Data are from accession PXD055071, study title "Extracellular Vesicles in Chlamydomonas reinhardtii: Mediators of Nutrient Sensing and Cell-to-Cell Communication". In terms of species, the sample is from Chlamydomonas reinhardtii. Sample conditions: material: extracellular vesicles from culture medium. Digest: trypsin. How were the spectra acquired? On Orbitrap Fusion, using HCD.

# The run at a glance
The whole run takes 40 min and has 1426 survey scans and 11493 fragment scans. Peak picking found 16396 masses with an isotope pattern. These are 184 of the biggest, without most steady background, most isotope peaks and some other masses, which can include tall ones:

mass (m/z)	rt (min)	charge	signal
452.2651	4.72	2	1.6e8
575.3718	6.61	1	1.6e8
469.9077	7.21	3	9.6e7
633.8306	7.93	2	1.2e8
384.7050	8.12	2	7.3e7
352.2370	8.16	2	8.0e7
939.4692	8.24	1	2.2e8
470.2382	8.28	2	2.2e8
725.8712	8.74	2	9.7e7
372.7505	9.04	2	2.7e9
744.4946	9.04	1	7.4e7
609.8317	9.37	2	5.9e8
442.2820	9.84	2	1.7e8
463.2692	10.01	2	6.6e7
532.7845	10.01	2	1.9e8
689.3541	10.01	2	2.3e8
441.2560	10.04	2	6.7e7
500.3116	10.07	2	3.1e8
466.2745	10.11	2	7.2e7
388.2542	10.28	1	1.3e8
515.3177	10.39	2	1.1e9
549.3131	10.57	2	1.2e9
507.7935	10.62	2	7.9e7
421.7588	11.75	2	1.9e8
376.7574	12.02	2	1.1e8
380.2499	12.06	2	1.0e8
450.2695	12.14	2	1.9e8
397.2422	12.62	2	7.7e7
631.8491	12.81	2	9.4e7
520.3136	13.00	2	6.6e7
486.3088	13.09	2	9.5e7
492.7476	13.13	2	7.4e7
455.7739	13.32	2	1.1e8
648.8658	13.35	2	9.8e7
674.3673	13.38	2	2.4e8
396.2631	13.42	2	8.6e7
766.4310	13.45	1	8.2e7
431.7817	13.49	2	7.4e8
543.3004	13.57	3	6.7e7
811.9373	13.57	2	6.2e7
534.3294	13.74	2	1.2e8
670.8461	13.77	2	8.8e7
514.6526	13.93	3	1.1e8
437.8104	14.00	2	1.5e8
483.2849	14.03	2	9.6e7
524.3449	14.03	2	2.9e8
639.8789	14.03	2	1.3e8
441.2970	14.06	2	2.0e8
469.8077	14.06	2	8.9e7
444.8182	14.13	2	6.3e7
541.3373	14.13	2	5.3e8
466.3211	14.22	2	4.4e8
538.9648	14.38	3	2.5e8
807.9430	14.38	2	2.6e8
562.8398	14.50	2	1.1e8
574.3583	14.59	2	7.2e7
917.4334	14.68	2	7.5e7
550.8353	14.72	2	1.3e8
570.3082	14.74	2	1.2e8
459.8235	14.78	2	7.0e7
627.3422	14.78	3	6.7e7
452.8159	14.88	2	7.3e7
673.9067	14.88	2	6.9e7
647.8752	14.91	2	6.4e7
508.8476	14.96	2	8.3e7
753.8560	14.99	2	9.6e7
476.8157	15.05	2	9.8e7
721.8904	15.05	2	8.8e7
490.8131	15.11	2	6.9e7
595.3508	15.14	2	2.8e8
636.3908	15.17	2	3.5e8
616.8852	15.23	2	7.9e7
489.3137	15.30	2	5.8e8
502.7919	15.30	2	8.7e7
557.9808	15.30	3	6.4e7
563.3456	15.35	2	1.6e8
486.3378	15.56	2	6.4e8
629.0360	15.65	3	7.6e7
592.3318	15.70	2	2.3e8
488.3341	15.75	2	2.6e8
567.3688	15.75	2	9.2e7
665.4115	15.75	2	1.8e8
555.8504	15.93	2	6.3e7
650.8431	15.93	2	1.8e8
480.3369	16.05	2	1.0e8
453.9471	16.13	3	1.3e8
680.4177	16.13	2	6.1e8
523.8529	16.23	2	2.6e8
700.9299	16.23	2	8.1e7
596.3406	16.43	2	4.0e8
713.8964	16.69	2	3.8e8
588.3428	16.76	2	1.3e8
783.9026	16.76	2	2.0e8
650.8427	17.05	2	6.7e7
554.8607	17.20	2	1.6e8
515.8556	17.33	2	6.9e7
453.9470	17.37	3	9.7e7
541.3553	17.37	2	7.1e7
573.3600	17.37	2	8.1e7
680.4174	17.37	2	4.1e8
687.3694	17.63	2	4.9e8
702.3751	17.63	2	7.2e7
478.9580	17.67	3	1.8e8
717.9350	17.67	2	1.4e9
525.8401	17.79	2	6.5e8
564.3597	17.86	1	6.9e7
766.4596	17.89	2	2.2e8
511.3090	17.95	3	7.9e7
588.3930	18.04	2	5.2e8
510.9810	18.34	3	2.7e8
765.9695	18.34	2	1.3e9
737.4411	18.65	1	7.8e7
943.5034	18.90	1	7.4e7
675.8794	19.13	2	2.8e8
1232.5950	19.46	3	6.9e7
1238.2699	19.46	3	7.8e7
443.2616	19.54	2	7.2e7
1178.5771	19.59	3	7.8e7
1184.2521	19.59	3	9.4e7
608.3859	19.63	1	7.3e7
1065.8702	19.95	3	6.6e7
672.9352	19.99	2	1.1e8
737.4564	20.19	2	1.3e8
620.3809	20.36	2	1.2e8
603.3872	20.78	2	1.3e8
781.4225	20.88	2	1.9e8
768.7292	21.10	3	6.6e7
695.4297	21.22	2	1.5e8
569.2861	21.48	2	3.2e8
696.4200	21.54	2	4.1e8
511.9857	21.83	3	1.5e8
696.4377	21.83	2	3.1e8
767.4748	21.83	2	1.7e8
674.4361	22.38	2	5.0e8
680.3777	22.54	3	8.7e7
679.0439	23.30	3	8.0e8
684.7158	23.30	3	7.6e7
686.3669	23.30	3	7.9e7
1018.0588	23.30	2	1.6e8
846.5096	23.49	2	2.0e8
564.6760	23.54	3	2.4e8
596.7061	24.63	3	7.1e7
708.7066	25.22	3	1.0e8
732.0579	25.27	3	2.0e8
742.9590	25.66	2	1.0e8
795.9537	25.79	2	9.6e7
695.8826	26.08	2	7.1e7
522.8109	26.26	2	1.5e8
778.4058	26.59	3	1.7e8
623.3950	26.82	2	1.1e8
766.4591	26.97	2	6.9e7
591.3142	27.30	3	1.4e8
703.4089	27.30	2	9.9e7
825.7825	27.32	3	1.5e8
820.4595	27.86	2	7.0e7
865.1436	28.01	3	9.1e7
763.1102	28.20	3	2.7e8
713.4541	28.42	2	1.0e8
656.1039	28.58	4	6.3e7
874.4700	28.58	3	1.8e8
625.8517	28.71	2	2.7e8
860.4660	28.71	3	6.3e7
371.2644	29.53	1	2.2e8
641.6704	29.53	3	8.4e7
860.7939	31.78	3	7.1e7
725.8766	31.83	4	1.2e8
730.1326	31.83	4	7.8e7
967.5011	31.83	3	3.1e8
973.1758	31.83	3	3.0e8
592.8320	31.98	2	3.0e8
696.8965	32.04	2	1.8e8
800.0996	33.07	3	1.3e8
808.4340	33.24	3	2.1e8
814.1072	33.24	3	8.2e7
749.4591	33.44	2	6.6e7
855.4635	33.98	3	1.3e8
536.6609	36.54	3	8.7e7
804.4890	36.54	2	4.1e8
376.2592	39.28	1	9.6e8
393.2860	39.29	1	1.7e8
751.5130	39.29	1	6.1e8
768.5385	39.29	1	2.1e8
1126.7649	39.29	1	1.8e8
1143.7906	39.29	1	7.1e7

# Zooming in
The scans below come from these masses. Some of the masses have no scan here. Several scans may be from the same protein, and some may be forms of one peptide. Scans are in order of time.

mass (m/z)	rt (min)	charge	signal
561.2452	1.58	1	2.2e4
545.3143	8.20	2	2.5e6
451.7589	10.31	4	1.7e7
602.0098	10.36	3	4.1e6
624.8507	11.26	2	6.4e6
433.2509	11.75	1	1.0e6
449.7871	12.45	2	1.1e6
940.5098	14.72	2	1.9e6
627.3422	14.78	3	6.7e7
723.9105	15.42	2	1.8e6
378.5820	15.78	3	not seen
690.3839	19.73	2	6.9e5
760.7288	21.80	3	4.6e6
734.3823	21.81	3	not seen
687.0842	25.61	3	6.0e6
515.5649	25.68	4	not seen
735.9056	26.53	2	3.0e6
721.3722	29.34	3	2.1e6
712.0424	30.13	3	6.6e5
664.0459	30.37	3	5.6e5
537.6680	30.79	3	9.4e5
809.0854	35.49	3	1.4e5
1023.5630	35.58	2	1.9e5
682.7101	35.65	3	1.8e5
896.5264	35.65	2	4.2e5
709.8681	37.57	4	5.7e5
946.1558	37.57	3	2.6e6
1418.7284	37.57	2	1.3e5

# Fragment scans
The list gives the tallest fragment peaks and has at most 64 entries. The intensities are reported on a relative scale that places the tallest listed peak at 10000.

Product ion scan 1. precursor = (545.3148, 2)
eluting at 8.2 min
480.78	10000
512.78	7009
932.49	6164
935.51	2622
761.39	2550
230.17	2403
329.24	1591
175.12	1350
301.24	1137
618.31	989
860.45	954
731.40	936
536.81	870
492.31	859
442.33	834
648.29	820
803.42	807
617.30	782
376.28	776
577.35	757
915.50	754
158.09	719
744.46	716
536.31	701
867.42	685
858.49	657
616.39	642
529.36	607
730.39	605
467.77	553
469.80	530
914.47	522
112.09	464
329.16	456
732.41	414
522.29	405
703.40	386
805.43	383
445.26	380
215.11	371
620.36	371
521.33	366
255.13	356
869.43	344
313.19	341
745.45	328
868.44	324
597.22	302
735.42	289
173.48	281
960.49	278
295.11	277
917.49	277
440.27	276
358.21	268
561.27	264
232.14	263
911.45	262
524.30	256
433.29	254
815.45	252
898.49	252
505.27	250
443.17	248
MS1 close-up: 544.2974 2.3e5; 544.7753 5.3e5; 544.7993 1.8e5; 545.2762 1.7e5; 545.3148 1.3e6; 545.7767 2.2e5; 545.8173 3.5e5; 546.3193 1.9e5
Top candidate: [+229.1629]-VLSSQNGR (0.99)
Peak labels: {"imm R-NH3": 112.09, "y1-NH3": 158.09, "y1": 175.12, "y2-NH3": 215.11, "whole tag": 230.17, "y2": 232.14, "a1": 301.24, "y3-NH3": 329.16, "b1": 329.24, "b2": 442.33, "b3": 529.36, "p-H2O++": 536.31, "p-NH3++": 536.81, "y5": 561.27, "b4": 616.39, "b5": 744.46, "y7": 761.39, "b6": 858.49, "b7-NH3": 898.49, "b7": 915.50}

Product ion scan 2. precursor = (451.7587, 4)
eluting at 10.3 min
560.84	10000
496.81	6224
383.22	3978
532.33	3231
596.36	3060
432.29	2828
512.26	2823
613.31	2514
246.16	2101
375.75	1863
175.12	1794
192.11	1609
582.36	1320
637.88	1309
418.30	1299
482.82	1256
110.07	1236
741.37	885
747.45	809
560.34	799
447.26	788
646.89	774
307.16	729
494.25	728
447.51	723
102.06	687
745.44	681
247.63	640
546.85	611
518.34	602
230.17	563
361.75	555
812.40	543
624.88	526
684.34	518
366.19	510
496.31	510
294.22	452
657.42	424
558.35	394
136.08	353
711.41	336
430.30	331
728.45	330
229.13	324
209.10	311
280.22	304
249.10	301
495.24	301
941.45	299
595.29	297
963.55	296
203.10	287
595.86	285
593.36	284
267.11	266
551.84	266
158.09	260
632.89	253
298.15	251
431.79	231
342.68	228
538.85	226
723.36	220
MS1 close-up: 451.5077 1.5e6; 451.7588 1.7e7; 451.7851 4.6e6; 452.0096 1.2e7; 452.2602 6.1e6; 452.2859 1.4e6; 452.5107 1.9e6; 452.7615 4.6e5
Top candidate: [+229.1629]-K[+229.1629]YIEAGATEHAR (0.99)
Peak labels: {"imm E": 102.06, "imm H": 110.07, "imm Y": 136.08, "y1-NH3": 158.09, "y1": 175.12, "y3++": 192.11, "internal HA": 209.10, "y2-NH3": 229.13, "whole tag": 230.17, "y2": 246.16, "y4-H2O++": 247.63, "internal EH-H2O": 249.10, "internal EH": 267.11, "b1++": 294.22, "y5-H2O++": 298.15, "y5++": 307.16, "y6++": 342.68, "y3-NH3": 366.19, "b2++": 375.75, "y3": 383.22, "b3++": 432.29, "p-H2O++++": 447.26, "p-NH3++++": 447.51, "y4-H2O": 494.25, "b4++": 496.81, "y4": 512.26, "b5++": 532.33, "b6-H2O++": 551.84, "b6++": 560.84, "b7++": 596.36, "y5": 613.31, "b8-H2O++": 637.88, "b8++": 646.89, "y6": 684.34, "b9++": 711.41, "y7-H2O": 723.36, "y7": 741.37, "y8": 812.40, "y9": 941.45}

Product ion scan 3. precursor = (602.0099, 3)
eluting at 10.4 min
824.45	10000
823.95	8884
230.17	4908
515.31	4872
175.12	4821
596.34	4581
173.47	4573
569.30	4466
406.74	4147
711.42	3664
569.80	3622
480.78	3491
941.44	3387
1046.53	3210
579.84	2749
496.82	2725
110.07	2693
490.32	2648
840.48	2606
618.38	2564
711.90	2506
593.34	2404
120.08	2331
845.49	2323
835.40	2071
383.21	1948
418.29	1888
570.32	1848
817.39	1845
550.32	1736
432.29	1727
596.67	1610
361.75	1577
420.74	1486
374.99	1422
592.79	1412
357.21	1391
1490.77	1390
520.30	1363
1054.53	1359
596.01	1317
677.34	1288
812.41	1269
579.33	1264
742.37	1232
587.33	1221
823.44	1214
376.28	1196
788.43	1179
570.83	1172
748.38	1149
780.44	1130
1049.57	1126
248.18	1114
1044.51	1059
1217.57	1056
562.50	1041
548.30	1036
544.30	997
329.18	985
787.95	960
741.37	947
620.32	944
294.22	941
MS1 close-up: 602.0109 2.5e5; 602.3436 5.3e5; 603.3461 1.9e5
Same neutral mass as scan 2, at another charge and at about the same time. The peaks in common include that scan's b3++, b4++, b9++, y1, y3, y7, y8 and y9.
Top candidate: [+229.1629]-K[+229.1629]YIEAGATEHAR (0.99)
Peak labels: {"imm H": 110.07, "y1": 175.12, "whole tag": 230.17, "b1++": 294.22, "y3": 383.21, "b3++": 432.29, "b4++": 496.82, "p-H2O+++": 596.01, "p-NH3+++": 596.34, "b9++": 711.42, "y7": 741.37, "y8": 812.41, "y9": 941.44, "y10": 1054.53, "y11": 1217.57}

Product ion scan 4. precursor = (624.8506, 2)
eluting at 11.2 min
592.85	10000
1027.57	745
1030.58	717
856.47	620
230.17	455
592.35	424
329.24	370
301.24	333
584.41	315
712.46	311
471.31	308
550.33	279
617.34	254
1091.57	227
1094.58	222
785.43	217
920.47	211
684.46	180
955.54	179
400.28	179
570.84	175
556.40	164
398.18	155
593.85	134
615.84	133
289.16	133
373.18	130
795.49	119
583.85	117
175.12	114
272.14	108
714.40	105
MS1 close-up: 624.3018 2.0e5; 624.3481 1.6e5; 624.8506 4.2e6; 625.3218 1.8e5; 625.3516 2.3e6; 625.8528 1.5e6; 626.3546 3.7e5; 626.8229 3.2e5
Top candidate: [+229.1629]-VAAIQM[+15.9949]TGGR (0.90)
Peak labels: {"y1": 175.12, "whole tag": 230.17, "y3-NH3": 272.14, "y3": 289.16, "a1": 301.24, "b1": 329.24, "y4-NH3": 373.18, "b2": 400.28, "b3": 471.31, "p-CH4SO++": 592.85, "p-H2O++": 615.84, "a5": 684.46, "b5": 712.46, "y8-CH4SO": 785.43, "b6-CH4SO": 795.49, "y9-CH4SO": 856.47, "y9": 920.47}

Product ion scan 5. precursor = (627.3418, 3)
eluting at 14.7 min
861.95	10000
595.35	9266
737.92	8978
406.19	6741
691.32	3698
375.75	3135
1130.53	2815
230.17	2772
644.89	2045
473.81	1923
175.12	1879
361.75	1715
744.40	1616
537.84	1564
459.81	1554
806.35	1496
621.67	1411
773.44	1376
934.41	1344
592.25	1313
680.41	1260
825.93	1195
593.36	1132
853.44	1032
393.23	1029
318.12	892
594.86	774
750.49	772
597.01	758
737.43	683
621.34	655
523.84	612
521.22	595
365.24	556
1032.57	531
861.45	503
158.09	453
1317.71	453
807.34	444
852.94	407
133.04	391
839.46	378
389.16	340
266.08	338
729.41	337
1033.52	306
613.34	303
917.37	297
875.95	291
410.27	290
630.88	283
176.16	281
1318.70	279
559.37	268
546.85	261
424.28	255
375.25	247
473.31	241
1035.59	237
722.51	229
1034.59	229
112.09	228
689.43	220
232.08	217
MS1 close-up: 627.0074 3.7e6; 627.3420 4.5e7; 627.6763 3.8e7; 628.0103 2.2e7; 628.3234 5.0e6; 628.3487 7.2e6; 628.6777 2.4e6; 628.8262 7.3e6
Top candidate: [+229.1629]-YK[+229.1629]PVQDVADAC[+57.0215]R (0.99)
Peak labels: {"imm R-NH3": 112.09, "imm C(cam)": 133.04, "y1-NH3": 158.09, "y1": 175.12, "whole tag": 230.17, "internal AC[+57.0215]": 232.08, "y2-NH3": 318.12, "a1": 365.24, "b2++": 375.75, "y3-NH3": 389.16, "b1": 393.23, "y3": 406.19, "b3++": 424.28, "b4++": 473.81, "y4": 521.22, "b5++": 537.84, "y5": 592.25, "b6++": 595.35, "p-H2O+++": 621.34, "p-NH3+++": 621.67, "b7++": 644.89, "b8++": 680.41, "y6": 691.32, "a2": 722.51, "b9-NH3++": 729.41, "b9++": 737.92, "y11++": 744.40, "b2": 750.49, "b10++": 773.44, "y7": 806.35, "y8": 934.41, "y10": 1130.53}

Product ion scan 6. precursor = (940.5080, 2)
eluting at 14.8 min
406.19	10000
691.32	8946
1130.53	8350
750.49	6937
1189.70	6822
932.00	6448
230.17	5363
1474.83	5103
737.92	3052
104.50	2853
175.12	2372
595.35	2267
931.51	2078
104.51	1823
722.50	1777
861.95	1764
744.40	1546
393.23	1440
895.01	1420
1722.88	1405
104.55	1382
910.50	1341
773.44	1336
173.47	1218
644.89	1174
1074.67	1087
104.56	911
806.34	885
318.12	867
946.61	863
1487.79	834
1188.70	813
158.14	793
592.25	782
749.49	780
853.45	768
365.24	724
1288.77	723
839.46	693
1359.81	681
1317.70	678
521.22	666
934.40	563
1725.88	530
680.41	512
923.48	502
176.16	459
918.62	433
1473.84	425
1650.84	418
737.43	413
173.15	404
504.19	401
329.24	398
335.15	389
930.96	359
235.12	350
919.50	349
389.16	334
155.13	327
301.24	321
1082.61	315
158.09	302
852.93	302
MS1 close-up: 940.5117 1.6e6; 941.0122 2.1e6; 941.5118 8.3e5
Same neutral mass as scan 5, in a different charge state and at about the same time. Shared peaks include scan 5's y3, y4, y5, y6, y7, y8, y10 and y11++.
Top candidate: [+229.1629]-YK[+229.1629]PVQDVADAC[+57.0215]R (0.99)
Peak labels: {"y1-NH3": 158.09, "y1": 175.12, "whole tag": 230.17, "y2-NH3": 318.12, "y2": 335.15, "a1": 365.24, "y3-NH3": 389.16, "b1": 393.23, "y3": 406.19, "y4-NH3": 504.19, "y4": 521.22, "y5": 592.25, "b6++": 595.35, "b7++": 644.89, "b8++": 680.41, "y6": 691.32, "a2": 722.50, "b9++": 737.92, "y11++": 744.40, "b2": 750.49, "b10++": 773.44, "y7": 806.34, "b11++": 853.45, "a4": 918.62, "p-H2O++": 931.51, "p-NH3++": 932.00, "y8": 934.40, "b4": 946.61, "b5": 1074.67, "y10": 1130.53, "b6": 1189.70, "b7": 1288.77, "b8": 1359.81, "b9": 1474.83, "y11": 1487.79}

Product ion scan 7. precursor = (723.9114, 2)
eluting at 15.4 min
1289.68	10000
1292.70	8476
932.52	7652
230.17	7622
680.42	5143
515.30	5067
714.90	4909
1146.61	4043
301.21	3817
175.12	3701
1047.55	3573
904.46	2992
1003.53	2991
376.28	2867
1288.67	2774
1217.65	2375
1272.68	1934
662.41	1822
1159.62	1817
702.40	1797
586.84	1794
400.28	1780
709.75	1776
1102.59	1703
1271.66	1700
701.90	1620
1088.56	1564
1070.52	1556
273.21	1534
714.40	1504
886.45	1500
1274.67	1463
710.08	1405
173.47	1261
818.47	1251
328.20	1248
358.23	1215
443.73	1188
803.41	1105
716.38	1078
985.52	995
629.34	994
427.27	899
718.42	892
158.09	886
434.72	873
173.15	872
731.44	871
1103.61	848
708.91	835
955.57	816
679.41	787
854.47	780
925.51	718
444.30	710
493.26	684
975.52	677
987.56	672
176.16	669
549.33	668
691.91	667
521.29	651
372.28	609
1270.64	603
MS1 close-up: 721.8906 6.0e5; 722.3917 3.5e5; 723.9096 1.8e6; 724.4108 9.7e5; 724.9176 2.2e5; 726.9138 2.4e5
Top candidate: [+229.1629]-AVDNSSTVVGLR (0.99)
Peak labels: {"y1-NH3": 158.09, "y1": 175.12, "whole tag": 230.17, "a1": 273.21, "b1": 301.21, "y3-NH3": 328.20, "a2": 372.28, "b2": 400.28, "y4-NH3": 427.27, "y4": 444.30, "b3": 515.30, "b4": 629.34, "p-H2O++": 714.90, "b5": 716.38, "y7": 731.44, "b6": 803.41, "y8": 818.47, "b7-H2O": 886.45, "b7": 904.46, "y9": 932.52, "b8-H2O": 985.52, "b8": 1003.53, "y10": 1047.55, "b9": 1102.59, "y11": 1146.61, "b10": 1159.62}

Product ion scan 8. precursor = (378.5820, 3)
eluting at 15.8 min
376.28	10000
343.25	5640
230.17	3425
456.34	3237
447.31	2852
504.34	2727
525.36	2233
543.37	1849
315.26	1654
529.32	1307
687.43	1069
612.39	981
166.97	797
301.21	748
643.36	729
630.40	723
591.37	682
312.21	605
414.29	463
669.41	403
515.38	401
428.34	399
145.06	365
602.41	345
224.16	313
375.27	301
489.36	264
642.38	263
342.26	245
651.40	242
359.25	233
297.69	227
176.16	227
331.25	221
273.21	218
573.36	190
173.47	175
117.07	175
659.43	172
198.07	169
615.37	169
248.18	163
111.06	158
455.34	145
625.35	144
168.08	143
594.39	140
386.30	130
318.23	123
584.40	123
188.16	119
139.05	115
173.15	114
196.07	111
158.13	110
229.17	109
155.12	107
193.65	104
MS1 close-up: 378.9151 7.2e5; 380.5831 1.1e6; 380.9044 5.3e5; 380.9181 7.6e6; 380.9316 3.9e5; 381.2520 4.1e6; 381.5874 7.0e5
Top candidate: [+229.1629]-ILSSGAK[+229.1629] (0.90)
Peak labels: {"internal SG-CO": 117.07, "internal SG": 145.06, "y2++": 224.16, "whole tag": 230.17, "a1": 315.26, "b1": 343.25, "y1-NH3": 359.25, "y1": 376.28, "a2": 428.34, "y2": 447.31, "b2": 456.34, "y3": 504.34, "a3": 515.38, "b3-H2O": 525.36, "b3": 543.37, "y4-H2O": 573.36, "y4": 591.37, "a4": 602.41, "b4-H2O": 612.39, "b4": 630.40, "a5": 659.43, "b5-H2O": 669.41, "b5": 687.43}

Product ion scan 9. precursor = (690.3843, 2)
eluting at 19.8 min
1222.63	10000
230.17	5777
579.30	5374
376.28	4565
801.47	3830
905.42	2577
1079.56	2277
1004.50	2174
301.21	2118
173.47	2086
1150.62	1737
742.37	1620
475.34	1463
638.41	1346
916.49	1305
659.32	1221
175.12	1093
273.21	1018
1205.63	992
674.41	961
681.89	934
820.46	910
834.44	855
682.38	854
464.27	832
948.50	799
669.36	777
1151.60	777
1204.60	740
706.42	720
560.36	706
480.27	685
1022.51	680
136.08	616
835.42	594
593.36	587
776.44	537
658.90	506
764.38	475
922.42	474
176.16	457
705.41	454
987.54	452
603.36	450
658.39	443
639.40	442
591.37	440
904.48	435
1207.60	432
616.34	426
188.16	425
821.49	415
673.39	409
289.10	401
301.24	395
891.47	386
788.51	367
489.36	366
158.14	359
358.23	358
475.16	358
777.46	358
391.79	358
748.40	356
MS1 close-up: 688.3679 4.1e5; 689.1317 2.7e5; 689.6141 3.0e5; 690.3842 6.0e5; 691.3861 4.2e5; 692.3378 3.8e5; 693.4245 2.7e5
Top candidate: [+229.1629]-TTM[+15.9949]YYVK[+229.1629] (0.60); or none of these (0.40)
Peak labels: {"imm Y": 136.08, "whole tag": 230.17, "y1": 376.28, "y2": 475.34, "b3": 579.30, "y3": 638.41, "p-NH3++": 681.89, "b4": 742.37, "y4": 801.47, "b5": 905.42, "y5": 948.50, "b6": 1004.50}

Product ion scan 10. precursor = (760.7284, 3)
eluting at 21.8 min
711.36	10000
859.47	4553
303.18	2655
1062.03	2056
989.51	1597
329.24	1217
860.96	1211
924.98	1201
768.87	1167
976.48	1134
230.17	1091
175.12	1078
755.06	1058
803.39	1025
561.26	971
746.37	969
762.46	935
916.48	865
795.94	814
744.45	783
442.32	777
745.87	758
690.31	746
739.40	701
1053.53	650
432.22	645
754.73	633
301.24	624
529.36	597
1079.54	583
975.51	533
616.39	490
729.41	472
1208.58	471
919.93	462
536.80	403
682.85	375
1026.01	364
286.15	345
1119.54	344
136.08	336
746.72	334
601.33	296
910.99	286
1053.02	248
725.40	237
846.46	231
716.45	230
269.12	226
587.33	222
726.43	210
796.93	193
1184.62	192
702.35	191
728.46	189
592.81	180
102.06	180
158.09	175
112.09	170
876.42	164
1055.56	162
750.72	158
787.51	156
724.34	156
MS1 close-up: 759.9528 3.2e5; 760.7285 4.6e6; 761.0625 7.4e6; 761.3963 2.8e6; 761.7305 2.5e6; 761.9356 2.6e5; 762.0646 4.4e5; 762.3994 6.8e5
Relative to scan 1, this peptide measures about 1190.55 Da heavier. Recurring here: scan 1's b1, b2, b3, b4, b5 and y1.
Top candidate: [+229.1629]-VLSSQN[+0.9840]GREYLLEEEQR (0.99)
Peak labels: {"imm E": 102.06, "imm R-NH3": 112.09, "imm Y": 136.08, "y1-NH3": 158.09, "y1": 175.12, "whole tag": 230.17, "y2-NH3": 286.15, "a1": 301.24, "y2": 303.18, "b1": 329.24, "y3": 432.22, "b2": 442.32, "b3": 529.36, "b8++": 536.80, "y4": 561.26, "b9-NH3++": 592.81, "b9++": 601.33, "b4": 616.39, "b10++": 682.85, "y5": 690.31, "y11-H2O++": 702.35, "y11++": 711.36, "a5": 716.45, "b5-H2O": 726.43, "b11++": 739.40, "b5": 744.45, "p-H2O+++": 754.73, "p-NH3+++": 755.06, "y12++": 768.87, "b12++": 795.94, "y6": 803.39, "b6": 859.47, "y14++": 876.42, "y15++": 919.93, "b14++": 924.98, "y16++": 976.48, "b15++": 989.51, "b16++": 1053.53, "y8": 1079.54, "b9-NH3": 1184.62, "y9": 1208.58}

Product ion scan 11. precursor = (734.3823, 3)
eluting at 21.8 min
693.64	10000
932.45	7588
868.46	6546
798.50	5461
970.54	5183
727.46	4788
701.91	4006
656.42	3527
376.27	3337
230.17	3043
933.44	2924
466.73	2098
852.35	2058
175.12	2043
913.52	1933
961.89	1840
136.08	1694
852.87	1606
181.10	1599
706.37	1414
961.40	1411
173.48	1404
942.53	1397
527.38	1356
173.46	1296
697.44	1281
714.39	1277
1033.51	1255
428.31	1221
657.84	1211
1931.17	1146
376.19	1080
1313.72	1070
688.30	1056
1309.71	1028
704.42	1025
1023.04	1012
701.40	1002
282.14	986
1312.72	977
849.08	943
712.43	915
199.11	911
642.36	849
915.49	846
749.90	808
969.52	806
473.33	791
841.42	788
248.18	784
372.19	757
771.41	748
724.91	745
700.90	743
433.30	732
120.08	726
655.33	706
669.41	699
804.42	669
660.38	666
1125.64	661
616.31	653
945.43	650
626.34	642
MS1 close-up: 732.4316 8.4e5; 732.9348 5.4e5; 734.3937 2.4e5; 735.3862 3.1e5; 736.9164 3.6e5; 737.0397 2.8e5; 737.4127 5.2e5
Top candidate: [+229.1629]-VVVEAAN[+0.9840]GPTTPEGDM[+15.9949]VLR (0.90)
Peak labels: {"y1": 175.12, "whole tag": 230.17, "b2": 428.31, "y8++": 466.73, "b3": 527.38, "y11++": 616.31, "y6-CH4SO": 642.36, "b4": 656.42, "y6": 706.37, "b5": 727.46, "b6": 798.50, "y8-CH4SO": 868.46, "b7": 913.52, "y8": 932.45, "b8": 970.54, "y9": 1033.51}

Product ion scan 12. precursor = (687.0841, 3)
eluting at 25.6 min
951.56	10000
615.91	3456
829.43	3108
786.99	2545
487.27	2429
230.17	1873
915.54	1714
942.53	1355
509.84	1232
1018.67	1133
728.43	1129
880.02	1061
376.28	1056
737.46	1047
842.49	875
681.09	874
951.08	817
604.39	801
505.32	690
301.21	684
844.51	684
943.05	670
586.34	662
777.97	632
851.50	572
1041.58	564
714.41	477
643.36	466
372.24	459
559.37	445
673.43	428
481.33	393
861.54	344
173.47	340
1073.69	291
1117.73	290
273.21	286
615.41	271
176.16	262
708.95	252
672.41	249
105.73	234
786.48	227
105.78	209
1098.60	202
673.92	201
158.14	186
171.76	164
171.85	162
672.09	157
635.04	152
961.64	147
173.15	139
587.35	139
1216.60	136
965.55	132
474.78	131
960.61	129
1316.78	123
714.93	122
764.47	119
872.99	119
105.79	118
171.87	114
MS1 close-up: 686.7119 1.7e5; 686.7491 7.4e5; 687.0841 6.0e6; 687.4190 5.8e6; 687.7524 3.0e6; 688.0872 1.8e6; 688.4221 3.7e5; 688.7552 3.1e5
Top candidate: [+229.1629]-AADVGADLVGK[+229.1629]VEK[+229.1629] (0.99)
Peak labels: {"whole tag": 230.17, "a1": 273.21, "b1": 301.21, "b2": 372.24, "y1": 376.28, "y4++": 481.33, "b3": 487.27, "y2": 505.32, "y5++": 509.84, "y6++": 559.37, "b4": 586.34, "y3": 604.39, "y7++": 615.91, "b5": 643.36, "y8++": 673.43, "p-H2O+++": 681.09, "y9++": 708.95, "b6": 714.41, "b11++": 728.43, "y10++": 737.46, "b12++": 777.97, "y11++": 786.99, "b7": 829.43, "b13++": 842.49, "y12++": 844.51, "y13++": 880.02, "y4": 961.64, "y5": 1018.67, "b9": 1041.58, "b10": 1098.60, "y6": 1117.73}

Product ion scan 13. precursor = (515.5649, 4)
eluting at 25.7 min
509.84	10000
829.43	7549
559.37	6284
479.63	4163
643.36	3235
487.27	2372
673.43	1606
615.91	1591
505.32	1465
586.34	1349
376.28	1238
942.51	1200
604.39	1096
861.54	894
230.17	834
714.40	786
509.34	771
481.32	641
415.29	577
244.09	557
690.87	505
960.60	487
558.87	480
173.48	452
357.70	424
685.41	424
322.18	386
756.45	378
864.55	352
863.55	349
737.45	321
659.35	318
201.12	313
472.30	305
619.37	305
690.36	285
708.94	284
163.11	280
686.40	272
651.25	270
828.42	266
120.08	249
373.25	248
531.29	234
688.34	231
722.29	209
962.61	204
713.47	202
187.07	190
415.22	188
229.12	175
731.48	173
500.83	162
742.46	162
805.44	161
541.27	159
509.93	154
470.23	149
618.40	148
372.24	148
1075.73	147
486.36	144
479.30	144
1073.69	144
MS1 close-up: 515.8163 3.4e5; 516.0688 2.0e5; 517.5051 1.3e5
The same neutral mass as scan 12, at another charge and at about the same time. Shared peaks include scan 12's y3, y4++, y5++, y6++, y7++, y8++, y9++ and y10++.
Top candidate: [+229.1629]-AADVGADLVGK[+229.1629]VEK[+229.1629] (0.99)
Peak labels: {"internal AD": 187.07, "internal DL-CO": 201.12, "internal DL": 229.12, "whole tag": 230.17, "internal GAD": 244.09, "b2": 372.24, "y6+++": 373.25, "y1": 376.28, "internal GK[+229.1629]": 415.29, "y4++": 481.32, "b3": 487.27, "y5-H2O++": 500.83, "y2": 505.32, "y5++": 509.84, "y6++": 559.37, "b4": 586.34, "y3": 604.39, "y7++": 615.91, "b5": 643.36, "y8++": 673.43, "a6": 686.40, "y9++": 708.94, "b6": 714.40, "y10++": 737.45, "b7": 829.43, "b8": 942.51}

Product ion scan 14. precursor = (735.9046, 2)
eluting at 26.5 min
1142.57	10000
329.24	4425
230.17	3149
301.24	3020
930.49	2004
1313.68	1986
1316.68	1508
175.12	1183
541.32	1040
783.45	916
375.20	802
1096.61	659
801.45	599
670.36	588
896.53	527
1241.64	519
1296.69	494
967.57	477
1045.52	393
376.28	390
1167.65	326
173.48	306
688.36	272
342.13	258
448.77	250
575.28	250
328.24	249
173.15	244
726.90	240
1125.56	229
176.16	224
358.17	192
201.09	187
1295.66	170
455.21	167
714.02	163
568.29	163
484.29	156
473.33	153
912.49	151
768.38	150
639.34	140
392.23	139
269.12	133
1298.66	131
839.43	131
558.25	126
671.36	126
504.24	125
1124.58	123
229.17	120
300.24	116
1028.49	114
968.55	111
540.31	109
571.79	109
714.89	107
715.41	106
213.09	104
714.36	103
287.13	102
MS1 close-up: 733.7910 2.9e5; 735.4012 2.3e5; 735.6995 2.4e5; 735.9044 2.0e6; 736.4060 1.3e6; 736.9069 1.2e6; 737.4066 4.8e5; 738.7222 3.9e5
Top candidate: [+229.1629]-VPDELLAEAER (0.99)
Peak labels: {"y1": 175.12, "internal AE": 201.09, "internal PD": 213.09, "whole tag": 230.17, "y2-NH3": 287.13, "a1": 301.24, "b1": 329.24, "internal PDE": 342.13, "y3-NH3": 358.17, "y3": 375.20, "internal PDEL": 455.21, "y4": 504.24, "b3": 541.32, "y5-NH3": 558.25, "internal PDELL": 568.29, "y10++": 571.79, "y5": 575.28, "internal PDELLA": 639.34, "b4": 670.36, "y6": 688.36, "p-H2O++": 726.90, "b5": 783.45, "y7": 801.45, "b6": 896.53, "y8": 930.49, "b7": 967.57, "y9-NH3": 1028.49, "y9": 1045.52, "b8": 1096.61, "y10": 1142.57, "b9": 1167.65, "b10": 1296.69}

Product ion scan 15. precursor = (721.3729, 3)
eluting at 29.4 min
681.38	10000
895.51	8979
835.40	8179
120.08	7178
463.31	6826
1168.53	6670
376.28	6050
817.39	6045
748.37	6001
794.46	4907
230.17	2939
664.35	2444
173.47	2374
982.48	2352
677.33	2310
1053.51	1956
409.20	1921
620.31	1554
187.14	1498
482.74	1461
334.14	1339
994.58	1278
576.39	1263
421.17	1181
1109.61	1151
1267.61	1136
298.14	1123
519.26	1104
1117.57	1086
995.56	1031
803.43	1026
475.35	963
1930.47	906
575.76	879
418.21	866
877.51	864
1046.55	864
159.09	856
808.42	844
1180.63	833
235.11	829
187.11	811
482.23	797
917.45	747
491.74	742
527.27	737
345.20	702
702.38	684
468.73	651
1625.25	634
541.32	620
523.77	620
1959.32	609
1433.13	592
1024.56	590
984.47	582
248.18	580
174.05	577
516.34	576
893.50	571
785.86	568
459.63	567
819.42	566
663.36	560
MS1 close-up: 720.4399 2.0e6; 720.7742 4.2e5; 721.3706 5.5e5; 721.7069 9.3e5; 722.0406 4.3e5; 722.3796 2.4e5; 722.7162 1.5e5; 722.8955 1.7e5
Top candidate: [+229.1629]-DSSTGASFADVTLW[+31.9898]SK[+229.1629] (0.90)
Peak labels: {"imm F": 120.08, "imm W": 159.09, "whole tag": 230.17, "internal SF": 235.11, "internal FAD": 334.14, "b1": 345.20, "y1": 376.28, "internal SFAD": 421.17, "y2": 463.31, "b3": 519.26, "b4": 620.31, "y3-H2O": 663.36, "y9++": 664.35, "b5": 677.33, "y3": 681.38, "b6": 748.37, "y4": 794.46, "b7-H2O": 817.39, "b7": 835.40, "y5-H2O": 877.51, "y5": 895.51, "b8": 982.48, "y6": 994.58, "b9": 1053.51, "y7": 1109.61, "b10": 1168.53, "y8": 1180.63, "b11": 1267.61}

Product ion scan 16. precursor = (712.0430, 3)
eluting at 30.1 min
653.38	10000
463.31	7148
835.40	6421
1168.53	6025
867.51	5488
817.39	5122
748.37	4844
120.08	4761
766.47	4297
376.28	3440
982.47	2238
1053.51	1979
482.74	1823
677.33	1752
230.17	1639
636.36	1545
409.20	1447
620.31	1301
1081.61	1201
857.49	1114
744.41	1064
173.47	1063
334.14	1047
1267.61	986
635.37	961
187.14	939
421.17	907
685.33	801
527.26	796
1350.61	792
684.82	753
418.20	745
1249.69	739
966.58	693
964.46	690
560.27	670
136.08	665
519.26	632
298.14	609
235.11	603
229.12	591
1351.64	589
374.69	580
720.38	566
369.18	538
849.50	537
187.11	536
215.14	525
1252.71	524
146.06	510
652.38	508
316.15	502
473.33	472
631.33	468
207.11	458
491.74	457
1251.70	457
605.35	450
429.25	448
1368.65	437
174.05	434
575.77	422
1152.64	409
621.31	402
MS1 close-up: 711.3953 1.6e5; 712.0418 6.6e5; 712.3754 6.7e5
Compared with scan 15, this peptide measures about 27.99 Da lighter. Shared peaks include scan 15's b6, b7, b8, b9, b10, b11, y1 and y2. Shifted by that mass: scan 15's y3 to 653.38, y4 to 766.47, y5 to 867.51, y6 to 966.58, y7 to 1081.61.
Top candidate: [+229.1629]-DSSTGASFADVTLW[+3.9949]SK[+229.1629] (0.90)
Peak labels: {"imm F": 120.08, "internal TL-CO": 187.14, "internal SF-CO": 207.11, "internal TL": 215.14, "whole tag": 230.17, "internal SF": 235.11, "internal DVT-H2O": 298.14, "internal DVT": 316.15, "internal FAD": 334.14, "y1": 376.28, "internal SFAD": 421.17, "y2": 463.31, "b3": 519.26, "b4": 620.31, "y3-H2O": 635.37, "y3-NH3": 636.36, "y3": 653.38, "b5": 677.33, "b6": 748.37, "y4": 766.47, "b7-H2O": 817.39, "b7": 835.40, "y5-H2O": 849.50, "y5": 867.51, "b8-H2O": 964.46, "y6": 966.58, "b8": 982.47, "b9": 1053.51, "y7": 1081.61, "y8": 1152.64, "b10": 1168.53, "b11": 1267.61, "b12": 1368.65}

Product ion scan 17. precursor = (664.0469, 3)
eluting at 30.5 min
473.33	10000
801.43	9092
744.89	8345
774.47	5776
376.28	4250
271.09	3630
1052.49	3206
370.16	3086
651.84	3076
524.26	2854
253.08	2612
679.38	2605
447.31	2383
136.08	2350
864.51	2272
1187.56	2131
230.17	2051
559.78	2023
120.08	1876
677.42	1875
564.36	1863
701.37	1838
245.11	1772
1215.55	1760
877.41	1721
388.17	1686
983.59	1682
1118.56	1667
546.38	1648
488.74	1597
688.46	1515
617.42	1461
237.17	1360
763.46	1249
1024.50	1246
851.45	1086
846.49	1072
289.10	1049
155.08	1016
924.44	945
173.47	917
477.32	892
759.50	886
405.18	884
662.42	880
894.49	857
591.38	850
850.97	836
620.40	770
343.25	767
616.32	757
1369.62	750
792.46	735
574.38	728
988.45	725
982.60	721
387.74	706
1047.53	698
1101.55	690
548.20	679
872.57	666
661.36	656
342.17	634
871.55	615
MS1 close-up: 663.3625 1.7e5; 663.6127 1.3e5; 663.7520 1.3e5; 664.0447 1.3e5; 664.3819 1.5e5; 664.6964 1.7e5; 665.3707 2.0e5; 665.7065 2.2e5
Top candidate: [+229.1629]-SSEQTDVAALAAAVAK[+229.1629] (0.90)
Peak labels: {"whole tag": 230.17, "y1": 376.28, "y2": 447.31, "y3": 546.38, "y4": 617.42, "y5": 688.46, "y6": 759.50, "b6": 877.41, "b8": 1047.53, "b9": 1118.56}

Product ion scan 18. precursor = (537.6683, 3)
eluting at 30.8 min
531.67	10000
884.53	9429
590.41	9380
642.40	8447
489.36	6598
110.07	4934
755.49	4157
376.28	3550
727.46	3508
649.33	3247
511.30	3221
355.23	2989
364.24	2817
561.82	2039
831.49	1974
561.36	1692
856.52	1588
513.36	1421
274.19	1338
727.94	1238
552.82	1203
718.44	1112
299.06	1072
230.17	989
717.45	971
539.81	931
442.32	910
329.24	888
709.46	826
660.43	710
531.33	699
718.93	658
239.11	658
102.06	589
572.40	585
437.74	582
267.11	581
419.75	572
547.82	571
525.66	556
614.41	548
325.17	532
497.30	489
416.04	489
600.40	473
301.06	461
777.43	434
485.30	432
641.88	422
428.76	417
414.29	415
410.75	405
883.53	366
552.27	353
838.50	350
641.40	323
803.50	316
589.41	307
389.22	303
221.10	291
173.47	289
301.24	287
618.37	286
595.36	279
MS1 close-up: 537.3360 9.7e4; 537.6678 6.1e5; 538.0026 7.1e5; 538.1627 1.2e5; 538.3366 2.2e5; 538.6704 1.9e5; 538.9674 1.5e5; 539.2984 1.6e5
Top candidate: [+229.1629]-VIAEIEHTLK[+229.1629] (0.99)
Peak labels: {"imm E": 102.06, "imm H": 110.07, "internal HT-H2O": 221.10, "whole tag": 230.17, "internal HT": 239.11, "internal EH": 267.11, "a1": 301.24, "b1": 329.24, "y4-H2O++": 355.23, "y4++": 364.24, "y1": 376.28, "y5-H2O++": 419.75, "y5++": 428.76, "b2": 442.32, "y6++": 485.30, "y2": 489.36, "b7++": 511.30, "b3": 513.36, "p-H2O+++": 531.67, "b8-H2O++": 552.82, "b8++": 561.82, "y3-H2O": 572.40, "y3": 590.41, "a4": 614.41, "b9++": 618.37, "y9++": 641.88, "b4": 642.40, "y4-H2O": 709.46, "b5": 755.49, "y5-H2O": 838.50, "b6": 884.53}

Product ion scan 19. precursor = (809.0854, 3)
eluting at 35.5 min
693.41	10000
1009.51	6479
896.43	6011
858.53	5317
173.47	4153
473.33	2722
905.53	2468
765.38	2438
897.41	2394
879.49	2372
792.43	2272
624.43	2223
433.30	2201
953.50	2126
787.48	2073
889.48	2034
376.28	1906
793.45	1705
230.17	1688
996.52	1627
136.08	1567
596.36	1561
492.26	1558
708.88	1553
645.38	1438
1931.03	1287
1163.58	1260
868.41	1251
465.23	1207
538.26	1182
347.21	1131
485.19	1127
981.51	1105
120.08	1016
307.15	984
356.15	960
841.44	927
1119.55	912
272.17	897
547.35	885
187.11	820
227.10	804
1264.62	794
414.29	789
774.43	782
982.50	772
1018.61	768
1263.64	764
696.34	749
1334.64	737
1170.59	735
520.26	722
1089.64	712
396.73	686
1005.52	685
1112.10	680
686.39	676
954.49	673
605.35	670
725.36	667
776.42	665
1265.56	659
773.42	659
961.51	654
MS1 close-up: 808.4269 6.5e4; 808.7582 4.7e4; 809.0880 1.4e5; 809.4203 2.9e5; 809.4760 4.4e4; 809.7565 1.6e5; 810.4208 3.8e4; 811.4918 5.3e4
Top candidate: [+229.1629]-FDIC[+57.0215]MIPGPGTQWPYGK[+229.1629] (0.99)
Peak labels: {"imm F": 120.08, "imm Y": 136.08, "whole tag": 230.17, "y4++": 347.21, "y1": 376.28, "y2": 433.30, "b2": 492.26, "internal PGPGTQ": 538.26, "y3": 596.36, "b3": 605.35, "y4": 693.41, "y11++": 708.88, "b4": 765.38, "y5": 879.49, "b5": 896.43, "a6": 981.51, "b6": 1009.51, "b8": 1163.58}

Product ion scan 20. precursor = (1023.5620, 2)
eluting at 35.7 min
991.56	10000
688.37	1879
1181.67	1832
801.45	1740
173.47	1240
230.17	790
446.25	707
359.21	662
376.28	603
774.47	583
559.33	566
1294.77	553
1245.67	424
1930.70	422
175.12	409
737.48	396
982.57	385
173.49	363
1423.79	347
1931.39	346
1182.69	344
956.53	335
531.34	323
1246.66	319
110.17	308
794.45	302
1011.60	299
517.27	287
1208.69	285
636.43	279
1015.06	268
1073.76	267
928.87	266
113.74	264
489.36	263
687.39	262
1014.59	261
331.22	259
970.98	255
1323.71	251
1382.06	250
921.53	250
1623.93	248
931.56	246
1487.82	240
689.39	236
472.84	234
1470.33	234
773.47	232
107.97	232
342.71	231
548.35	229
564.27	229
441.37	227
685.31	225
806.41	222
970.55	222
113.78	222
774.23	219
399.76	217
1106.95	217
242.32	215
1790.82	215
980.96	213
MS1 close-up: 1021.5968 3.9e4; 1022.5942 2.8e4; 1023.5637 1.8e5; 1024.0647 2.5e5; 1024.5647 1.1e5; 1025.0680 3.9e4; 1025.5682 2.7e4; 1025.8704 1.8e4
Top candidate: [+229.1629]-ESIELPLM[+15.9949]NPELFLR (0.99)
Peak labels: {"y1": 175.12, "whole tag": 230.17, "a1": 331.22, "b1": 359.21, "b2": 446.25, "a3": 531.34, "y4": 548.35, "b3": 559.33, "b4": 688.37, "y6": 774.47, "b5": 801.45, "p-CH4SO++": 991.56, "b7": 1011.60, "p-NH3++": 1015.06, "y10-CH4SO": 1181.67, "y10": 1245.67}

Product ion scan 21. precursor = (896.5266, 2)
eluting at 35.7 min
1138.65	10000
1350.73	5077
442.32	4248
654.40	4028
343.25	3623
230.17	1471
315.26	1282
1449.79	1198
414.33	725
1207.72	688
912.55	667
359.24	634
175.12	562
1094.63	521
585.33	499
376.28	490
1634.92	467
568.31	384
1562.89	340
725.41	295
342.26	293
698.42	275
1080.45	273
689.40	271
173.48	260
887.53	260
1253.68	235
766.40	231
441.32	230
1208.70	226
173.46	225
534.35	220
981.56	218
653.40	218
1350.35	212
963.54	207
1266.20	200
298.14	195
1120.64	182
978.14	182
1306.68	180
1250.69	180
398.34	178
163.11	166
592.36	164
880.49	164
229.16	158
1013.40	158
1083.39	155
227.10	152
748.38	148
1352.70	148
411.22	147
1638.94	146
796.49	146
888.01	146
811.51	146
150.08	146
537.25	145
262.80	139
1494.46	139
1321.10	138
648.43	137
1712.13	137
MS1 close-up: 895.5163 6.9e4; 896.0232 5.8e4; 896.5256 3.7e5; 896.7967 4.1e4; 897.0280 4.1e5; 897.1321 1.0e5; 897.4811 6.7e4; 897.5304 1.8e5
Top candidate: [+229.1629]-IVPDPETLLPEALR (0.99)
Peak labels: {"y1": 175.12, "internal PE": 227.10, "whole tag": 230.17, "internal PEA": 298.14, "a1": 315.26, "b1": 343.25, "y3": 359.24, "a2": 414.33, "b2": 442.32, "y5-NH3": 568.31, "y5": 585.33, "b4": 654.40, "y6": 698.42, "y13++": 725.41, "y7": 811.51, "b6": 880.49, "p-H2O++": 887.53, "p-NH3++": 888.01, "y8": 912.55, "b7-H2O": 963.54, "b7": 981.56, "b8": 1094.63, "y10-H2O": 1120.64, "y10": 1138.65, "b9": 1207.72, "y11": 1253.68, "y12": 1350.73, "y13": 1449.79}

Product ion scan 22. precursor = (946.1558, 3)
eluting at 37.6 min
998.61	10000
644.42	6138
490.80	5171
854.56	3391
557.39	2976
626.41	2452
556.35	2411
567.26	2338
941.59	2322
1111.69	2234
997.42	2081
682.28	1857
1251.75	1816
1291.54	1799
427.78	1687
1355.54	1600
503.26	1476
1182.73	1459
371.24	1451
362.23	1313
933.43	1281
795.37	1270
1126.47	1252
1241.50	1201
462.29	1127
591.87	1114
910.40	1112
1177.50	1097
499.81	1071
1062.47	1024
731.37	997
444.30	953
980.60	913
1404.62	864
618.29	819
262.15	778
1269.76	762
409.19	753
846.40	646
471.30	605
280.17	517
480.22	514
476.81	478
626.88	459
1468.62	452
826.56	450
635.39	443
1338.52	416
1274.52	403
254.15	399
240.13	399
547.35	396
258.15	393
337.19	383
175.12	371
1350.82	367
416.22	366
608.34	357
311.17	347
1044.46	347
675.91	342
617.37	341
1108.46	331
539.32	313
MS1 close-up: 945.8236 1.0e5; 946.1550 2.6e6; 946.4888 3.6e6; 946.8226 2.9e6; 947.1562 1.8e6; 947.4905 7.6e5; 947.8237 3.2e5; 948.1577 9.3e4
Top candidate: [+229.1629]-TIISPLSGLASVLNDESDLDSAM[+15.9949]SR (0.99)
Peak labels: {"y1": 175.12, "internal LSG-H2O": 240.13, "internal LSG": 258.15, "y2": 262.15, "y3": 409.19, "y4-CH4SO": 416.22, "b2": 444.30, "y4": 480.22, "y5-CH4SO": 503.26, "internal PLSGLA": 539.32, "b3": 557.39, "y5": 567.26, "y6-CH4SO": 618.29, "b4-H2O": 626.41, "b4": 644.42, "y6": 682.28, "y7-CH4SO": 731.37, "y7": 795.37, "a6": 826.56, "y8-CH4SO": 846.40, "b6": 854.56, "y8": 910.40, "y9-CH4SO": 933.43, "b7": 941.59, "b8-H2O": 980.60, "y9": 997.42, "b8": 998.61, "y10-CH4SO": 1062.47, "y10-H2O": 1108.46, "b9": 1111.69, "y10": 1126.47, "y11-CH4SO": 1177.50, "b10": 1182.73, "y11": 1241.50, "b11-H2O": 1251.75, "b11": 1269.76, "y12-CH4SO": 1291.54, "y12-NH3": 1338.52, "b12-H2O": 1350.82, "y12": 1355.54, "y13-CH4SO": 1404.62, "y13": 1468.62}

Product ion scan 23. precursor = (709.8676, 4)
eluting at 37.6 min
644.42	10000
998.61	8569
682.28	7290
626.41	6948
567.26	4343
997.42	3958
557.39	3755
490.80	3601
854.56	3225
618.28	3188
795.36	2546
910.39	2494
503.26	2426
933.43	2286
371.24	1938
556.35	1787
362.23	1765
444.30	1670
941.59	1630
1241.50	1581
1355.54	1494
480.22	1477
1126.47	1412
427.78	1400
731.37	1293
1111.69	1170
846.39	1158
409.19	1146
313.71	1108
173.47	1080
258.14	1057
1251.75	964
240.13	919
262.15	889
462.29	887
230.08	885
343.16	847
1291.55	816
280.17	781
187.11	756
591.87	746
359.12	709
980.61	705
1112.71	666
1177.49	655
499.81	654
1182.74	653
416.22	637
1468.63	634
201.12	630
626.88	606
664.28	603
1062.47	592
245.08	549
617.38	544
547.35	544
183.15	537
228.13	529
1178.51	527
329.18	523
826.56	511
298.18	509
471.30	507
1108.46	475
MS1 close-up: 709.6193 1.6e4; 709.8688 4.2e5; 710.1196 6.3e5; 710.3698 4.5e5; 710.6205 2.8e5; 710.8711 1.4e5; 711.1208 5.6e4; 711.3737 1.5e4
Same neutral mass as scan 22, in a different charge state and at about the same time. The peaks in common include scan 22's y6, y7, y8, y9, y10, y11, y12 and y13.
Top candidate: [+229.1629]-TIISPLSGLASVLNDESDLDSAM[+15.9949]SR (0.99)
Peak labels: {"internal SV": 187.11, "internal IS": 201.12, "internal LN": 228.13, "internal ND": 230.08, "internal LSG-H2O": 240.13, "internal DE": 245.08, "internal LSG": 258.14, "y2": 262.15, "internal ISP-H2O": 280.17, "internal ISP": 298.18, "internal SGLA": 329.18, "internal LND": 343.16, "internal NDE": 359.12, "y3": 409.19, "y4-CH4SO": 416.22, "b2": 444.30, "y4": 480.22, "y5-CH4SO": 503.26, "b3": 557.39, "y5": 567.26, "y6-CH4SO": 618.28, "b4-H2O": 626.41, "b4": 644.42, "y6-H2O": 664.28, "y6": 682.28, "y7-CH4SO": 731.37, "y7": 795.36, "a6": 826.56, "y8-CH4SO": 846.39, "b6": 854.56, "y8": 910.39, "y9-CH4SO": 933.43, "b7": 941.59, "y9": 997.42, "b8": 998.61, "y10-CH4SO": 1062.47, "y10-H2O": 1108.46, "b9": 1111.69, "y10": 1126.47, "b10": 1182.74, "y11": 1241.50, "b11-H2O": 1251.75, "y12": 1355.54, "y13": 1468.63}

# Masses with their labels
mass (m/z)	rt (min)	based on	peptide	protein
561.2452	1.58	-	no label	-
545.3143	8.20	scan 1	[+229.1629]-VLSSQNGR	H(+)-exporting diphosphatase (A8J0B0)
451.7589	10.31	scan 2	[+229.1629]-K[+229.1629]YIEAGATEHAR	H(+)-exporting diphosphatase (A8J0B0)
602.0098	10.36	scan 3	[+229.1629]-K[+229.1629]YIEAGATEHAR	H(+)-exporting diphosphatase (A8J0B0)
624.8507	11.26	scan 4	[+229.1629]-VAAIQM[+15.9949]TGGR	H(+)-exporting diphosphatase (A8J0B0)
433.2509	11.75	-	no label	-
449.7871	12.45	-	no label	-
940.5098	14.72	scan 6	[+229.1629]-YK[+229.1629]PVQDVADAC[+57.0215]R	H(+)-exporting diphosphatase (A8J0B0)
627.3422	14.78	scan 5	[+229.1629]-YK[+229.1629]PVQDVADAC[+57.0215]R	H(+)-exporting diphosphatase (A8J0B0)
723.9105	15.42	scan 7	[+229.1629]-AVDNSSTVVGLR	Proteasome subunit alpha type-3 (A8HP17)
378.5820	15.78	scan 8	[+229.1629]-ILSSGAK[+229.1629]	Pherophorin domain-containing protein (A0A2K3E1Y4)
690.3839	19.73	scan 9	[+229.1629]-TTM[+15.9949]YYVK[+229.1629] (uncertain)	CCR4-NOT transcription complex subunit 1 (A0A2K3CYY3), if the peptide is right
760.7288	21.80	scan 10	[+229.1629]-VLSSQN[+0.9840]GREYLLEEEQR	H(+)-exporting diphosphatase (A8J0B0)
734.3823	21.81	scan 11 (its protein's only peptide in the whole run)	[+229.1629]-VVVEAAN[+0.9840]GPTTPEGDM[+15.9949]VLR	Glutamate dehydrogenase (A0A2K3DS23) (rests on one peptide)
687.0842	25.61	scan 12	[+229.1629]-AADVGADLVGK[+229.1629]VEK[+229.1629]	H(+)-exporting diphosphatase (A8J0B0)
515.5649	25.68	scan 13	[+229.1629]-AADVGADLVGK[+229.1629]VEK[+229.1629]	H(+)-exporting diphosphatase (A8J0B0)
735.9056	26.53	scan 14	[+229.1629]-VPDELLAEAER	Proteasome subunit alpha type-3 (A8HP17)
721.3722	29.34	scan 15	[+229.1629]-DSSTGASFADVTLW[+31.9898]SK[+229.1629]	Uncharacterized protein (A0A2K3E167)
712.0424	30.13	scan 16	[+229.1629]-DSSTGASFADVTLW[+3.9949]SK[+229.1629]	Uncharacterized protein (A0A2K3E167)
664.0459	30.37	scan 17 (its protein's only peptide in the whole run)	[+229.1629]-SSEQTDVAALAAAVAK[+229.1629]	Uncharacterized protein (A0A2K3DRY6) (rests on one peptide)
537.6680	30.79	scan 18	[+229.1629]-VIAEIEHTLK[+229.1629]	H(+)-exporting diphosphatase (A8J0B0)
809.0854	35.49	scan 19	[+229.1629]-FDIC[+57.0215]MIPGPGTQWPYGK[+229.1629]	Pherophorin domain-containing protein (A0A2K3E1Y4)
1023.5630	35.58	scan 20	[+229.1629]-ESIELPLM[+15.9949]NPELFLR	AAA+ ATPase domain-containing protein (A8IR41)
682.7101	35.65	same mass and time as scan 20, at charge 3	[+229.1629]-ESIELPLM[+15.9949]NPELFLR	AAA+ ATPase domain-containing protein (A8IR41)
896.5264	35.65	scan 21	[+229.1629]-IVPDPETLLPEALR	CCR4-NOT transcription complex subunit 1 (A0A2K3CYY3)
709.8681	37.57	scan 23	[+229.1629]-TIISPLSGLASVLNDESDLDSAM[+15.9949]SR	Uncharacterized protein (A0A2K3E167)
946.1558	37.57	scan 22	[+229.1629]-TIISPLSGLASVLNDESDLDSAM[+15.9949]SR	Uncharacterized protein (A0A2K3E167)
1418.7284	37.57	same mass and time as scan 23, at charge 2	[+229.1629]-TIISPLSGLASVLNDESDLDSAM[+15.9949]SR	Uncharacterized protein (A0A2K3E167)

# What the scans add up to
- Scans 1, 2, 3, 4, 5, 6, 10, 12, 13 and 18: 7 peptides of H(+)-exporting diphosphatase (CHLRE_09g394436v5, A8J0B0). These scans cover residues 30-56, 233-246, 335-344, 419-430 and 686-697 of its 763 residues.
- Scans 7 and 14: 2 peptides of Proteasome subunit alpha type-3 (CHLRE_14g619550v5, A8HP17). These scans cover residues 30-41 and 226-236 of its 249 residues.
- Scans 8 and 19: 2 peptides of Pherophorin domain-containing protein (CHLRE_02g095150v5, A0A2K3E1Y4). These scans cover residues 70-86 and 1006-1012 of its 1094 residues.
- Scans 15, 16, 22 and 23: 2 peptides of Uncharacterized protein (CHLRE_02g090050v5, A0A2K3E167). These scans cover residues 338-353 and 362-386 of its 856 residues.